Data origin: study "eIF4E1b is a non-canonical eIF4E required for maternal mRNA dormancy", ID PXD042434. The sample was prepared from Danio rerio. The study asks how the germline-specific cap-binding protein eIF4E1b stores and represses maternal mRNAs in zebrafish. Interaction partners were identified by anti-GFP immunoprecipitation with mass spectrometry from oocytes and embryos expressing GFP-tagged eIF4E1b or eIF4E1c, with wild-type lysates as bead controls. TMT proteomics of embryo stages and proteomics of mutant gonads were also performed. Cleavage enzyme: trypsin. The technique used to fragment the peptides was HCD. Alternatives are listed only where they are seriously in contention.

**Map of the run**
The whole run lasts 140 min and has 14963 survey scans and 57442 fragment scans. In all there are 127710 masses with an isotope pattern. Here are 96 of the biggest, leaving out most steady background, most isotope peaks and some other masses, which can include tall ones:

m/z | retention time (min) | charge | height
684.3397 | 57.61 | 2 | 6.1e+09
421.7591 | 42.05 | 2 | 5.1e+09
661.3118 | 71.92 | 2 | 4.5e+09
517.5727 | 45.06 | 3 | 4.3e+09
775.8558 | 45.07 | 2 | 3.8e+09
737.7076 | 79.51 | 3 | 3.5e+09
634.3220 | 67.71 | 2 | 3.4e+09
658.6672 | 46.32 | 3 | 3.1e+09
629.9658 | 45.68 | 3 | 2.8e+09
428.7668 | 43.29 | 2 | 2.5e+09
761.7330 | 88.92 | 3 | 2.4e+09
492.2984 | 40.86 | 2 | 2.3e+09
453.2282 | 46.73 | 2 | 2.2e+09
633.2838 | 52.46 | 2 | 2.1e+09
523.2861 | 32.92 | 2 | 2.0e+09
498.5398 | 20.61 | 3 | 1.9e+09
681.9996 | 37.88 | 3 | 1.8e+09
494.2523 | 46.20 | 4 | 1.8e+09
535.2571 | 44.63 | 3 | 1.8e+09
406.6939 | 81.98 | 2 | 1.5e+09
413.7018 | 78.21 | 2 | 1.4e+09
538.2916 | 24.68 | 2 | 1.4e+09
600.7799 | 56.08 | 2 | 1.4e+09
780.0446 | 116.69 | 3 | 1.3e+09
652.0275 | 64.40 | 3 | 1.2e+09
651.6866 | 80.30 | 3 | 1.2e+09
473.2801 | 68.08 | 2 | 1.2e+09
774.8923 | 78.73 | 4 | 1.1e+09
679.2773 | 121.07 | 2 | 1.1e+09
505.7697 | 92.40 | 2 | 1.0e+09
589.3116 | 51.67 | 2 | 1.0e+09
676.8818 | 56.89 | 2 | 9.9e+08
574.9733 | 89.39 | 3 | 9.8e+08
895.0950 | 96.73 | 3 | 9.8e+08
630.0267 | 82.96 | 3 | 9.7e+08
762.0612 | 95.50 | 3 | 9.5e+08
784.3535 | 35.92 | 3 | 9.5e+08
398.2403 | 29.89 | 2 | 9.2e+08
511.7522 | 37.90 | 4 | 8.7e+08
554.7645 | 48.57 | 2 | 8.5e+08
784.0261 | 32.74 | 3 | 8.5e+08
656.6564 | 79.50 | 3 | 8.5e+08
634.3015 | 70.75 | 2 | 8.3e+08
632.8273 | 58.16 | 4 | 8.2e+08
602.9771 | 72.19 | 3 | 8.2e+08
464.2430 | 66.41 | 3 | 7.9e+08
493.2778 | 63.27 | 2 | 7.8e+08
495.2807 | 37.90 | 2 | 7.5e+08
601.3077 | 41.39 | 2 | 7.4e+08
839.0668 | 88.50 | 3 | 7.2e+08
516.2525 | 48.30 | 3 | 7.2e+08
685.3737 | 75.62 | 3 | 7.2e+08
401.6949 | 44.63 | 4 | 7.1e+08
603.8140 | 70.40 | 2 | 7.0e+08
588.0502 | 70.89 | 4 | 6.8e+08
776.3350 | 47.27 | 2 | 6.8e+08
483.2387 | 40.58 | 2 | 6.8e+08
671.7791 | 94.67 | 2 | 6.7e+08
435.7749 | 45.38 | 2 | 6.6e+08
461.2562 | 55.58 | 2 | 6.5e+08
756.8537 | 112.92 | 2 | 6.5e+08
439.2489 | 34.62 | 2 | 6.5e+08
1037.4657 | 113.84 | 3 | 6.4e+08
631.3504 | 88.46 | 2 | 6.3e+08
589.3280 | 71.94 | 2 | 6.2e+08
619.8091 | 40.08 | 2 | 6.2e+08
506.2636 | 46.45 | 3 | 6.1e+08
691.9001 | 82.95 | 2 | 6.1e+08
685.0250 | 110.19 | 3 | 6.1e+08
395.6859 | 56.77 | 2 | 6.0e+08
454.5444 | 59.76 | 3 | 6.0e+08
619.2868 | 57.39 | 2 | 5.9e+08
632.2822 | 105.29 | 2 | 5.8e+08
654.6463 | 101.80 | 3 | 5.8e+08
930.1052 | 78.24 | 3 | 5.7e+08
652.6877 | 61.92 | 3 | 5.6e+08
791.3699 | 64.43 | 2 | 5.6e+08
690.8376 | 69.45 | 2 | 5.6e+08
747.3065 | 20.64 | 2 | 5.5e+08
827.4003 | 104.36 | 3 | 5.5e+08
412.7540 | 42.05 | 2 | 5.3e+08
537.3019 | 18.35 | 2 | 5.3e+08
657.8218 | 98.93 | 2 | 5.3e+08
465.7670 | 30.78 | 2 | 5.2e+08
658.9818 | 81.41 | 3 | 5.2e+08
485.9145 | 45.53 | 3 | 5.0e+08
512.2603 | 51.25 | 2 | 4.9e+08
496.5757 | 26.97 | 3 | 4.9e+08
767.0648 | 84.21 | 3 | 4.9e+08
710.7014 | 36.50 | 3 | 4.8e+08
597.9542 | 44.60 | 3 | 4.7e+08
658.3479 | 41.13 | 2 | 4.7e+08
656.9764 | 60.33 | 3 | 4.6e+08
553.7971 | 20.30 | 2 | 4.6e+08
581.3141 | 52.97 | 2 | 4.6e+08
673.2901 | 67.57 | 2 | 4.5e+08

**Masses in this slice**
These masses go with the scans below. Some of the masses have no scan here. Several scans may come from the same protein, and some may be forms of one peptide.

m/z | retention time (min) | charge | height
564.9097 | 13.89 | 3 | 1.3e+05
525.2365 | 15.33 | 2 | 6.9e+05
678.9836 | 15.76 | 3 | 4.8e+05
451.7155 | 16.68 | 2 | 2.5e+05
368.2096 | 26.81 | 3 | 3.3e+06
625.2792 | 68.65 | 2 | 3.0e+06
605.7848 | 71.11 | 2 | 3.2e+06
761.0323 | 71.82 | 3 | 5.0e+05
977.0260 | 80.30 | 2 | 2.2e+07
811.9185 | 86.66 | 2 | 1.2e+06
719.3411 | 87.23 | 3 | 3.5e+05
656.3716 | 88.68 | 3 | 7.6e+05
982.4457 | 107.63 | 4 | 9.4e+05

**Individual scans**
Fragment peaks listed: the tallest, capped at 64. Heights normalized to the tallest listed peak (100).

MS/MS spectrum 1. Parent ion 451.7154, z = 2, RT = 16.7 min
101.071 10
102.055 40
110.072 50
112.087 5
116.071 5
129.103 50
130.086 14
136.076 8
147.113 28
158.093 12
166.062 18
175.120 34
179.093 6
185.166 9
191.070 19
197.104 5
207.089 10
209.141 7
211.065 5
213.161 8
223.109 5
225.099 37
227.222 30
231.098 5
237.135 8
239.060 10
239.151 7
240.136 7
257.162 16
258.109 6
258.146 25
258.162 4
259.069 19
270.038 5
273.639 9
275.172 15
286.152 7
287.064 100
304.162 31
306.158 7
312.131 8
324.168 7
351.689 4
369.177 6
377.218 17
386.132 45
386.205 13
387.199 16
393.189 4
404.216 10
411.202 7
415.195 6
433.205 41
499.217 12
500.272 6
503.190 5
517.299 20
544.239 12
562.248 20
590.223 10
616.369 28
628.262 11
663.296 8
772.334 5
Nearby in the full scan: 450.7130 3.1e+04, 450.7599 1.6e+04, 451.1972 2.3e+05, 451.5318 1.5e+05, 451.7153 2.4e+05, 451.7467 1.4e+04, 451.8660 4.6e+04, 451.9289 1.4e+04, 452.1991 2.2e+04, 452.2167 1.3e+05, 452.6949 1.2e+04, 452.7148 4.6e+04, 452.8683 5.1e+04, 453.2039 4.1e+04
Fragment assignments: 147.113 y1, 275.172 y2, 404.216 y3, 517.299 y4, 616.369 y5, 377.218 y6++, 287.064 b2, 386.132 b3, 499.217 b4, 628.262 b5, 129.103 y1-H2O, 130.086 y1-NH3, 257.162 y2-H2O, 258.146 y2-NH3, 386.205 y3-H2O, 500.272 y4-NH3, 259.069 a2, 185.166 internal-VI-CO, 209.141 internal-HV-CO, 213.161 internal-VI, 237.135 internal-HV, 258.109 internal-EQ, 101.071 Imm-Q, 102.055 Imm-E, 110.072 Imm-H
Match: C[+45.9877]HVIEQK
Confidence: fairly high
Protein: Protein RRP5 homolog (pdcd11, A0A8M1NCQ8)
Looks chimeric with: VSHSYDTEEER (3+), giving 175.120 y1, 304.162 y2, 324.168 b3, 411.202 b4, 433.205 y3, 562.248 y4, 663.296 y5

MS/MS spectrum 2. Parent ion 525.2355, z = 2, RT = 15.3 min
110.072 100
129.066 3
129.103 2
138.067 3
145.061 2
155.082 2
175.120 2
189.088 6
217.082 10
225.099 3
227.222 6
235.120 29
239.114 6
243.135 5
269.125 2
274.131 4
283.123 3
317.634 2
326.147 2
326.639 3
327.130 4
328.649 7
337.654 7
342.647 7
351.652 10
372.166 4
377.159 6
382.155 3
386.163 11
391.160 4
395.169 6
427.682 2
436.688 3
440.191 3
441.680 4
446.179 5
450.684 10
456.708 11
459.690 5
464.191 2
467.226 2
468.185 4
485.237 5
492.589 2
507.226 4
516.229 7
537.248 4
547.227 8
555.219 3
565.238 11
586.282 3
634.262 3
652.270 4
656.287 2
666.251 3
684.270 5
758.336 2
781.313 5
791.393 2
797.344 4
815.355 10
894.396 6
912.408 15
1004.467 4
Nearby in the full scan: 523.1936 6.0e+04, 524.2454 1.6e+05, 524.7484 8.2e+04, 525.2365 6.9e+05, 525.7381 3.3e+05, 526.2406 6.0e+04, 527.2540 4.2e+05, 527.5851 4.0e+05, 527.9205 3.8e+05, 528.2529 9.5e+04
Fragment assignments: 485.237 y4, 586.282 y5, 758.336 y7, 815.355 y8, 912.408 y9, 456.708 y9++, 235.120 b2, 464.191 b5, 565.238 b6, 283.123 b6++, 351.652 b7++, 395.169 b8++, 459.690 b9++, 243.135 y2-H2O, 467.226 y4-H2O, 797.344 y8-H2O, 894.396 y9-H2O, 274.131 b3-H2O, 446.179 b5-H2O, 547.227 b6-H2O, 342.647 b7-H2O++, 386.163 b8-H2O++, 450.684 b9-H2O++, 516.229 precursor-H2O++, 155.082 internal-PG, 189.088 internal-DT-CO, 217.082 internal-DT, 225.099 internal-HS, 239.114 internal-TH, 326.147 internal-THS, 327.130 internal-PGGD, 110.072 Imm-H
Match: HPGGDTHSEL
Confidence: high
Protein: UDP-glucose ceramide glucosyltransferase-like 1 (uggt1, A0A8M9QEQ5)

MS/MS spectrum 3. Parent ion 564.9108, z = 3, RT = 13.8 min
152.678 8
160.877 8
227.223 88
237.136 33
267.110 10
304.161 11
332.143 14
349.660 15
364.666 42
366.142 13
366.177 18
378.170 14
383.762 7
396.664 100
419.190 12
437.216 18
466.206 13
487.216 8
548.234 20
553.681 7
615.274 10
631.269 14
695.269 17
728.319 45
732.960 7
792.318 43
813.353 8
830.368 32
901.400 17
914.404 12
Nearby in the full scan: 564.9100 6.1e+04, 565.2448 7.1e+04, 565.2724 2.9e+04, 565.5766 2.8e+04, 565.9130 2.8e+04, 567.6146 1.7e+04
Fragment assignments: 304.161 y2, 419.190 y3, 548.234 y4, 695.269 y5, 792.318 y6, 396.664 y6++, 487.216 b5, 615.274 b6, 830.368 b9, 901.400 b10, 631.269 y5-CH4SO, 728.319 y6-CH4SO, 364.666 y6-CH4SO++, 349.660 b7-H2O++, 378.170 b8-H2O++
Match: KGDGEQTGGAPM(+15.99)EDRE
Confidence: high
Protein: T-complex protein 1 subunit gamma (cct3, Q8JHI7)

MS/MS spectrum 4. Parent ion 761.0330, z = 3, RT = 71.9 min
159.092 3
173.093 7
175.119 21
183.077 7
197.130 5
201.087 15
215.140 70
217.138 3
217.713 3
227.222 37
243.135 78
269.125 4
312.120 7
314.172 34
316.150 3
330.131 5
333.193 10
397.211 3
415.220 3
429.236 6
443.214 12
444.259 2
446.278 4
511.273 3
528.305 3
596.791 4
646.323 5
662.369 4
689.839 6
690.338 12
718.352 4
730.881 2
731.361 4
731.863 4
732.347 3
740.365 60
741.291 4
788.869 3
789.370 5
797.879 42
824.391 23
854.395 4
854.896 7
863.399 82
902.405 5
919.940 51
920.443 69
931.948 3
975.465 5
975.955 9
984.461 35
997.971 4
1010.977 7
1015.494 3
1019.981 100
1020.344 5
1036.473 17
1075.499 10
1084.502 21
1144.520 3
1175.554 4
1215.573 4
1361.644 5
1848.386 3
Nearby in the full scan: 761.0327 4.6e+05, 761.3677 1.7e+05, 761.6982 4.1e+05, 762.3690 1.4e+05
Fragment assignments: 175.119 y1, 824.391 y7, 1036.473 y9, 596.791 y10++, 646.323 y11++, 689.839 y12++, 740.365 y13++, 797.879 y14++, 863.399 y15++, 919.940 y16++, 984.461 y17++, 1019.981 y18++, 1084.502 y19++, 243.135 b2, 314.172 b3, 443.214 b4, 1175.554 y10-NH3, 1361.644 y12-NH3, 731.361 y13-H2O++, 788.869 y14-H2O++, 789.370 y14-NH3++, 854.395 y15-H2O++, 975.465 y17-H2O++, 975.955 y17-NH3++, 1010.977 y18-H2O++, 1075.499 y19-H2O++, 215.140 a2, 415.220 a4, 173.093 internal-TA, 183.077 internal-EA-H2O, 201.087 internal-EA, 312.120 internal-EAE-H2O, 330.131 internal-EAE, 444.259 internal-TSVR, 731.863 y13-H2O++ M+1, 854.896 y15-H2O++ M+1, 920.443 y16++ M+1
Match: LEAELMDTSVRPDNSTAFER
Confidence: high
Protein: Protein RRP5 homolog (pdcd11, A0A8M1NCQ8)

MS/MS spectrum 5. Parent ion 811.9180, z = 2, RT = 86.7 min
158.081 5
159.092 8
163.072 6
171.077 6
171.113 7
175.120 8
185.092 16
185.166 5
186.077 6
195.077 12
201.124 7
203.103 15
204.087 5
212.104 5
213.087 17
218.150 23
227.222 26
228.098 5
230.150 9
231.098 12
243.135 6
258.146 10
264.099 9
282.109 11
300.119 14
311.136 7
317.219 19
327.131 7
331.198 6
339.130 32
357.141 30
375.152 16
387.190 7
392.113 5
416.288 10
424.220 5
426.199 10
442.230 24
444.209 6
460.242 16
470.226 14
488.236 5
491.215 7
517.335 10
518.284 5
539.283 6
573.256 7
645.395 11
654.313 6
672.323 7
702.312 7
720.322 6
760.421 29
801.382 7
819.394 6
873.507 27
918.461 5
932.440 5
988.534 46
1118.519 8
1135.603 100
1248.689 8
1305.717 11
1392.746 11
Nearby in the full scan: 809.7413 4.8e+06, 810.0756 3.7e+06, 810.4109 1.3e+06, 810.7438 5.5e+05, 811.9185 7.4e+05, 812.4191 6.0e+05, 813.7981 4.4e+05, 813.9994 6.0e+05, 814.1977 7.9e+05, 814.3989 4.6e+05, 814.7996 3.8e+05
Fragment assignments: 218.150 y2, 317.219 y3, 416.288 y4, 517.335 y5, 645.395 y6, 760.421 y7, 873.507 y8, 988.534 y9, 1135.603 y10, 1248.689 y11, 1305.717 y12, 1392.746 y13, 231.098 b2, 375.152 b4, 488.236 b5, 201.124 y2-NH3, 213.087 b2-H2O, 300.119 b3-H2O, 357.141 b4-H2O, 470.226 b5-H2O, 203.103 a2, 460.242 a5, 171.113 internal-GI, 258.146 internal-SGI, 444.209 internal-DQTV, 491.215 internal-FDID
Match: ETSGIFDIDQTVVAK
Confidence: high
Protein: Protein RRP5 homolog (pdcd11, A0A8M1NCQ8)

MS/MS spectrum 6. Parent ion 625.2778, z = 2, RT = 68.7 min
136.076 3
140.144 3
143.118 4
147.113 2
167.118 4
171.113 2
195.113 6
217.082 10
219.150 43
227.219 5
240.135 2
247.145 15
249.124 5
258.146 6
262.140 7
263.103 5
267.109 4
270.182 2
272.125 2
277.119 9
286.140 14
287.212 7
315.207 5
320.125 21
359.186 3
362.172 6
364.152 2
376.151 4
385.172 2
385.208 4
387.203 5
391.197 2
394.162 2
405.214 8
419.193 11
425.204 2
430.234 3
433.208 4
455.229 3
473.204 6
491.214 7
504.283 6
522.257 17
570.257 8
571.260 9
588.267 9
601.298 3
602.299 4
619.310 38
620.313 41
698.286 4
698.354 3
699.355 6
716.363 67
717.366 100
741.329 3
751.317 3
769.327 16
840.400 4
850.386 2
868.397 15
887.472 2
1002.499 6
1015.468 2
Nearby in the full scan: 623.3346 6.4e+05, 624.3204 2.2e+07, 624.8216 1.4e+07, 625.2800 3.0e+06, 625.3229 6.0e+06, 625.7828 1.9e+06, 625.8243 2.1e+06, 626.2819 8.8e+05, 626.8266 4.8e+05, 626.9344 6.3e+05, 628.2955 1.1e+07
Fragment assignments: 267.109 b2, 698.286 b6, 769.327 b7, 385.172 b7++, 868.397 b8, 1015.468 b9, 217.082 y2-H2O, 364.152 y3-H2O, 751.317 b7-H2O, 850.386 b8-H2O, 741.329 a7, 840.400 a8
Match: HETWSGAVFES
Confidence: fairly high
Protein: Calcium-regulated heat-stable protein 1 (carhsp1, A0A8M1PFD0)
Looks chimeric with: VFDGIPPPYDK (2+), giving 147.113 y1, 247.145 b2, 262.140 y2, 362.172 b3, 419.193 b4, 425.204 y3, 522.257 y4, 619.310 y5, 716.363 y6

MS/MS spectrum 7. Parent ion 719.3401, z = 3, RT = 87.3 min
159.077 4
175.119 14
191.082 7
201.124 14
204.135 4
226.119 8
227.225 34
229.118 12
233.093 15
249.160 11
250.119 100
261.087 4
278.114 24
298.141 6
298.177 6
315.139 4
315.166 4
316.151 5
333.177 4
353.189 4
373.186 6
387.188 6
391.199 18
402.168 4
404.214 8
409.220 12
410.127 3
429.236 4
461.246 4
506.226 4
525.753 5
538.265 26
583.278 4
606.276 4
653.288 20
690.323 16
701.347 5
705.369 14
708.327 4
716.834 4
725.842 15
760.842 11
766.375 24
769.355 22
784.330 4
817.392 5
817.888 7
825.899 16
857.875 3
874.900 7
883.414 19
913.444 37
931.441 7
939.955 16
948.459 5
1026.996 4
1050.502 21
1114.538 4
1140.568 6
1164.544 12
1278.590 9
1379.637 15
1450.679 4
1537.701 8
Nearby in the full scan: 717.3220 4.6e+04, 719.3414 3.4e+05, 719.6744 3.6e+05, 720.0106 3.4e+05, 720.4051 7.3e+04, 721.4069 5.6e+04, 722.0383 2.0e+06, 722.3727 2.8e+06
Fragment assignments: 175.119 y1, 409.220 y3, 538.265 y4, 653.288 y5, 766.375 y6, 913.444 y7, 1050.502 y8, 525.753 y8++, 1164.544 y9, 1278.590 y10, 1379.637 y11, 690.323 y11++, 1450.679 y12, 725.842 y12++, 1537.701 y13, 769.355 y13++, 825.899 y14++, 883.414 y15++, 939.955 y16++, 278.114 b2, 391.199 b3, 506.226 b4, 716.834 y12-H2O++, 760.842 y13-NH3++, 817.392 y14-NH3++, 874.900 y15-NH3++, 931.441 y16-NH3++, 261.087 b2-NH3, 373.186 b3-H2O, 250.119 a2, 159.077 internal-SA, 201.124 internal-LS, 229.118 internal-LD, 298.141 internal-DLS-H2O, 316.151 internal-DLS, 387.188 internal-DLSA, 429.236 internal-LDLS, 817.888 y14-NH3++ M+1
Match: NYLDLSATNNHFIDEYAR
Confidence: high
Protein: UDP-glucose ceramide glucosyltransferase-like 1 (uggt1, A0A8M9QEQ5)

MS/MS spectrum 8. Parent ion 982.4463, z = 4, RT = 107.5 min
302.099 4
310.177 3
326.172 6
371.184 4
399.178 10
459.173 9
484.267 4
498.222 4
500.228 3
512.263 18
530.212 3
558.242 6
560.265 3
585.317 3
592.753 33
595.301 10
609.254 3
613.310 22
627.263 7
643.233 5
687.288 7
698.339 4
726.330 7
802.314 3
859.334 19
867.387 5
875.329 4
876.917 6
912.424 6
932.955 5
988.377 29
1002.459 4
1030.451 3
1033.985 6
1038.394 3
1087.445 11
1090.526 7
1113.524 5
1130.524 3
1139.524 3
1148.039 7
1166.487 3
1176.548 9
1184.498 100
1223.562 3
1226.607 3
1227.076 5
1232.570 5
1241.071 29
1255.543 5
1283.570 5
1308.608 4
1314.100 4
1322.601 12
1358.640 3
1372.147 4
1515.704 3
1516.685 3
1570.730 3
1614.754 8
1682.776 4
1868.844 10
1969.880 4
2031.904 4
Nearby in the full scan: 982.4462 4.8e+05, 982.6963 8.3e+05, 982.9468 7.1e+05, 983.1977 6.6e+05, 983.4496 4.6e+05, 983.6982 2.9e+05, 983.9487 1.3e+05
Fragment assignments: 310.177 y2, 459.173 y3, 558.242 y4, 687.288 y5, 802.314 y6, 859.334 y7, 988.377 y8, 1087.445 y9, 1184.498 y10, 592.753 y10++, 1283.570 y11, 399.178 b4, 512.263 b5, 613.310 b6, 912.424 b9, 1255.543 b13, 1614.754 b16, 932.955 b18++, 1033.985 b20++, 1090.526 b21++, 1148.039 b22++, 1176.548 b23++, 1241.071 b24++, 1322.601 b25++, 1372.147 b26++, 1166.487 y10-H2O, 595.301 b6-H2O, 1139.524 b22-NH3++, 1314.100 b25-NH3++, 371.184 a4, 484.267 a5, 585.317 a6, 302.099 internal-DGE, 326.172 internal-PVE, 498.222 internal-PVEGD, 627.263 internal-PVEGDE
Match: GHGFITPSDGGNDIFVHISDIDGEYVPVEGDEVC[+45.9877]YK
Confidence: fairly high
Protein: Calcium-regulated heat-stable protein 1 (carhsp1, A0A8M1PFD0)

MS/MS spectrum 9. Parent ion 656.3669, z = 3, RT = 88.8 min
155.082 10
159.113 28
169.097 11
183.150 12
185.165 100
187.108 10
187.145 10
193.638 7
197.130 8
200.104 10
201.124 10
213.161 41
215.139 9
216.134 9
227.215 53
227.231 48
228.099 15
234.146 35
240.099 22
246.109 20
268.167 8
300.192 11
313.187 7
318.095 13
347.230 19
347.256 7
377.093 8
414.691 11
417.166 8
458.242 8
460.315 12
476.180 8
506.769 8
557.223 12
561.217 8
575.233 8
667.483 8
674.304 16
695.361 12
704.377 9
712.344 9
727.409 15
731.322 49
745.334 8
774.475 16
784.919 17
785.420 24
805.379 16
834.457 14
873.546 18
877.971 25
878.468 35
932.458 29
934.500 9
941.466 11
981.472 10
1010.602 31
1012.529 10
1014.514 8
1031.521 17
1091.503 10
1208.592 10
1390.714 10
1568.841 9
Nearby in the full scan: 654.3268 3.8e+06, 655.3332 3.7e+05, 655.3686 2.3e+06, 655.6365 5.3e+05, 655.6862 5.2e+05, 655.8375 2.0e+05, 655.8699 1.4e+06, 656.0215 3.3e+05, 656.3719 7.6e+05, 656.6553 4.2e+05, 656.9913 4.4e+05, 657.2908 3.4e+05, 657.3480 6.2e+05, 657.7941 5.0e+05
Fragment assignments: 234.146 y2, 347.230 y3, 460.315 y4, 774.475 y7, 873.546 y8, 1010.602 y9, 727.409 y13++, 1568.841 y14, 784.919 y14++, 834.457 y15++, 877.971 y16++, 213.161 b2, 300.192 b3, 216.134 y2-H2O, 185.165 a2, 785.420 y14++ M+1, 878.468 y16++ M+1
Match: VLSVDSENLHVNLSLLSK
Confidence: high
Protein: Protein RRP5 homolog (pdcd11, A0A8M1NCQ8)

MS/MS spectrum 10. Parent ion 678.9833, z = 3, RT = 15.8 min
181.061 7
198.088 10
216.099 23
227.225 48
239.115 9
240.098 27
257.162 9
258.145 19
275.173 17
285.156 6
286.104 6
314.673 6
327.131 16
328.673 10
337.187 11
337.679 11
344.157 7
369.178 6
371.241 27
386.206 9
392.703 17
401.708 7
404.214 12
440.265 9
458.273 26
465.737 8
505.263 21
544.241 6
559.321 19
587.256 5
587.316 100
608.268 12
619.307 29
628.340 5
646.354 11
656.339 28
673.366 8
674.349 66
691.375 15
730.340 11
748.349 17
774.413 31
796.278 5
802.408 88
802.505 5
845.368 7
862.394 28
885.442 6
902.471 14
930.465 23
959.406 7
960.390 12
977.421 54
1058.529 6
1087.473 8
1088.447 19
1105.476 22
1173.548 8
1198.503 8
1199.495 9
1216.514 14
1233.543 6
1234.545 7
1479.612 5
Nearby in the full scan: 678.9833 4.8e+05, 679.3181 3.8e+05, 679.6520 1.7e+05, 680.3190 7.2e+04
Fragment assignments: 275.173 y2, 404.214 y3, 505.263 y4, 619.307 y5, 748.349 y6, 862.394 y7, 977.421 y8, 1105.476 y9, 1233.543 y10, 371.241 b3, 458.273 b4, 587.316 b5, 674.349 b6, 337.679 b6++, 802.408 b7, 401.708 b7++, 930.465 b8, 465.737 b8++, 1058.529 b9, 1173.548 b10, 257.162 y2-H2O, 258.145 y2-NH3, 386.206 y3-H2O, 730.340 y6-H2O, 845.368 y7-NH3, 959.406 y8-H2O, 960.390 y8-NH3, 1087.473 y9-H2O, 1088.447 y9-NH3, 544.241 y9-H2O++, 1216.514 y10-NH3, 608.268 y10-H2O++, 440.265 b4-H2O, 285.156 b5-H2O++, 656.339 b6-H2O, 328.673 b6-H2O++, 392.703 b7-H2O++, 559.321 a5, 646.354 a6, 774.413 a7, 902.471 a8, 198.088 internal-SQ-H2O, 216.099 internal-SQ, 344.157 internal-SQQ, 1234.545 y10 M+1
Match: RTLSESQQQDNENTEQK
Confidence: high
Protein: Protein RRP5 homolog (pdcd11, A0A8M1NCQ8)

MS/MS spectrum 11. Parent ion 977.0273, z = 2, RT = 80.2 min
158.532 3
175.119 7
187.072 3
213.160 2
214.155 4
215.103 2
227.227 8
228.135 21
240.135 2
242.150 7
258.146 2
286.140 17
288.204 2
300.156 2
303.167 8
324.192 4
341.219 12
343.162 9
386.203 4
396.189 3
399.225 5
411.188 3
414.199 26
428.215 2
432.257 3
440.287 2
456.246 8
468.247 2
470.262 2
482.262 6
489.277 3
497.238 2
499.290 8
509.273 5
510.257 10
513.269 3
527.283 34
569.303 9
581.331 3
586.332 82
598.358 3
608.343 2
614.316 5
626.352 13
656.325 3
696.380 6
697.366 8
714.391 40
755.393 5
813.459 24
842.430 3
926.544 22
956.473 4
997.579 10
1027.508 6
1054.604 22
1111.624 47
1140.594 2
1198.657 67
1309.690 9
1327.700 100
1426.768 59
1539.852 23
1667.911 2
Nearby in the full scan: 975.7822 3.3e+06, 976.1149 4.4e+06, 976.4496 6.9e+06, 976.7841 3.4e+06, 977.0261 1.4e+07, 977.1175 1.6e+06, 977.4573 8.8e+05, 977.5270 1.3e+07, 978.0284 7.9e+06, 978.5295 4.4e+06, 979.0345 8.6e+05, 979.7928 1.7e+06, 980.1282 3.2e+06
Fragment assignments: no assignments
Match: no confident match

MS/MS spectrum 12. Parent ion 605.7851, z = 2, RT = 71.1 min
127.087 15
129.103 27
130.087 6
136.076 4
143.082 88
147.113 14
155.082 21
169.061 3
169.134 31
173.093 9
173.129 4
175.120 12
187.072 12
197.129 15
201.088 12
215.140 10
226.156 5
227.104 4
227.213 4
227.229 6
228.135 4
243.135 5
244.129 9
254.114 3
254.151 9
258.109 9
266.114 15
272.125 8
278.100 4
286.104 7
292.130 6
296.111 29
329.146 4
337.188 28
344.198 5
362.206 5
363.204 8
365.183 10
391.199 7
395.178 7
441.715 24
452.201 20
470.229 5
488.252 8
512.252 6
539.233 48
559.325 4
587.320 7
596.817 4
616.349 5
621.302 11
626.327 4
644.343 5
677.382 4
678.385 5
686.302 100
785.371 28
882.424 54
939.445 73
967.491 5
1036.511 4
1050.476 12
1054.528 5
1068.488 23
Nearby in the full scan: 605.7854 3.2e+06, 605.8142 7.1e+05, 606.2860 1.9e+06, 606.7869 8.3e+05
Fragment assignments: 147.113 y1, 296.111 y2, 395.178 y3, 452.201 y4, 539.233 y5, 686.302 y6, 785.371 y7, 882.424 y8, 441.715 y8++, 939.445 y9, 470.229 y9++, 1068.488 y10, 143.082 b2, 272.125 b3, 329.146 b4, 129.103 y1-H2O, 130.087 y1-NH3, 278.100 y2-H2O, 1050.476 y10-H2O, 254.114 b3-H2O, 244.129 a3, 127.087 internal-GP-CO, 155.082 internal-GP, 169.061 internal-EG-H2O, 169.134 internal-PV-CO, 173.093 internal-AE-CO, 187.072 internal-EG, 197.129 internal-PV, 201.088 internal-AE, 254.151 internal-GPV, 258.109 internal-AEG, 292.130 internal-FSG, 344.198 internal-PVF, 391.199 internal-VFSG, 488.252 internal-PVFSG, 587.320 internal-PVFSGV
Match: AAEGPVFSGVC[+45.9877]K
Confidence: fairly high
Protein: Calcium-regulated heat-stable protein 1 (carhsp1, A0A8M1PFD0)

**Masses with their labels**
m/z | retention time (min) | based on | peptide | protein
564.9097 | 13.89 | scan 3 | KGDGEQTGGAPM(+15.99)EDRE | cct3
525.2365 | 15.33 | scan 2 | HPGGDTHSEL | uggt1
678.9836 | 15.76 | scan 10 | RTLSESQQQDNENTEQK | pdcd11
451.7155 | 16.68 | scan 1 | C[+45.9877]HVIEQK | pdcd11
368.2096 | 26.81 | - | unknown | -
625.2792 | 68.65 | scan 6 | HETWSGAVFES | carhsp1
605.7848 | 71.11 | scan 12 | AAEGPVFSGVC[+45.9877]K | carhsp1
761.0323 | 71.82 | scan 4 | LEAELMDTSVRPDNSTAFER | pdcd11
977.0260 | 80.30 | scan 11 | unknown | -
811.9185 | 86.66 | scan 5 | ETSGIFDIDQTVVAK | pdcd11
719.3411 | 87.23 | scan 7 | NYLDLSATNNHFIDEYAR | uggt1
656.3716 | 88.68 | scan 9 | VLSVDSENLHVNLSLLSK | pdcd11
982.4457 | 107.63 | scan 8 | GHGFITPSDGGNDIFVHISDIDGEYVPVEGDEVC[+45.9877]YK | carhsp1

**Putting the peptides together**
- Scans 1, 4, 5, 9 and 10: 5 peptides of Protein RRP5 homolog (pdcd11, A0A8M1NCQ8). These scans cover residues 756-770, 1237-1243, 1335-1352, 1388-1404 and 1536-1555 of its 1816 residues.
- Scans 2 and 7: 2 peptides of UDP-glucose ceramide glucosyltransferase-like 1 (uggt1, A0A8M9QEQ5). These scans cover residues 699-716 and 1541-1550 of its 1550 residues.
- Scans 6, 8 and 12: 3 peptides of Calcium-regulated heat-stable protein 1 (carhsp1, A0A8M1PFD0). These scans cover residues 78-89, 96-131 and 158-168 of its 168 residues.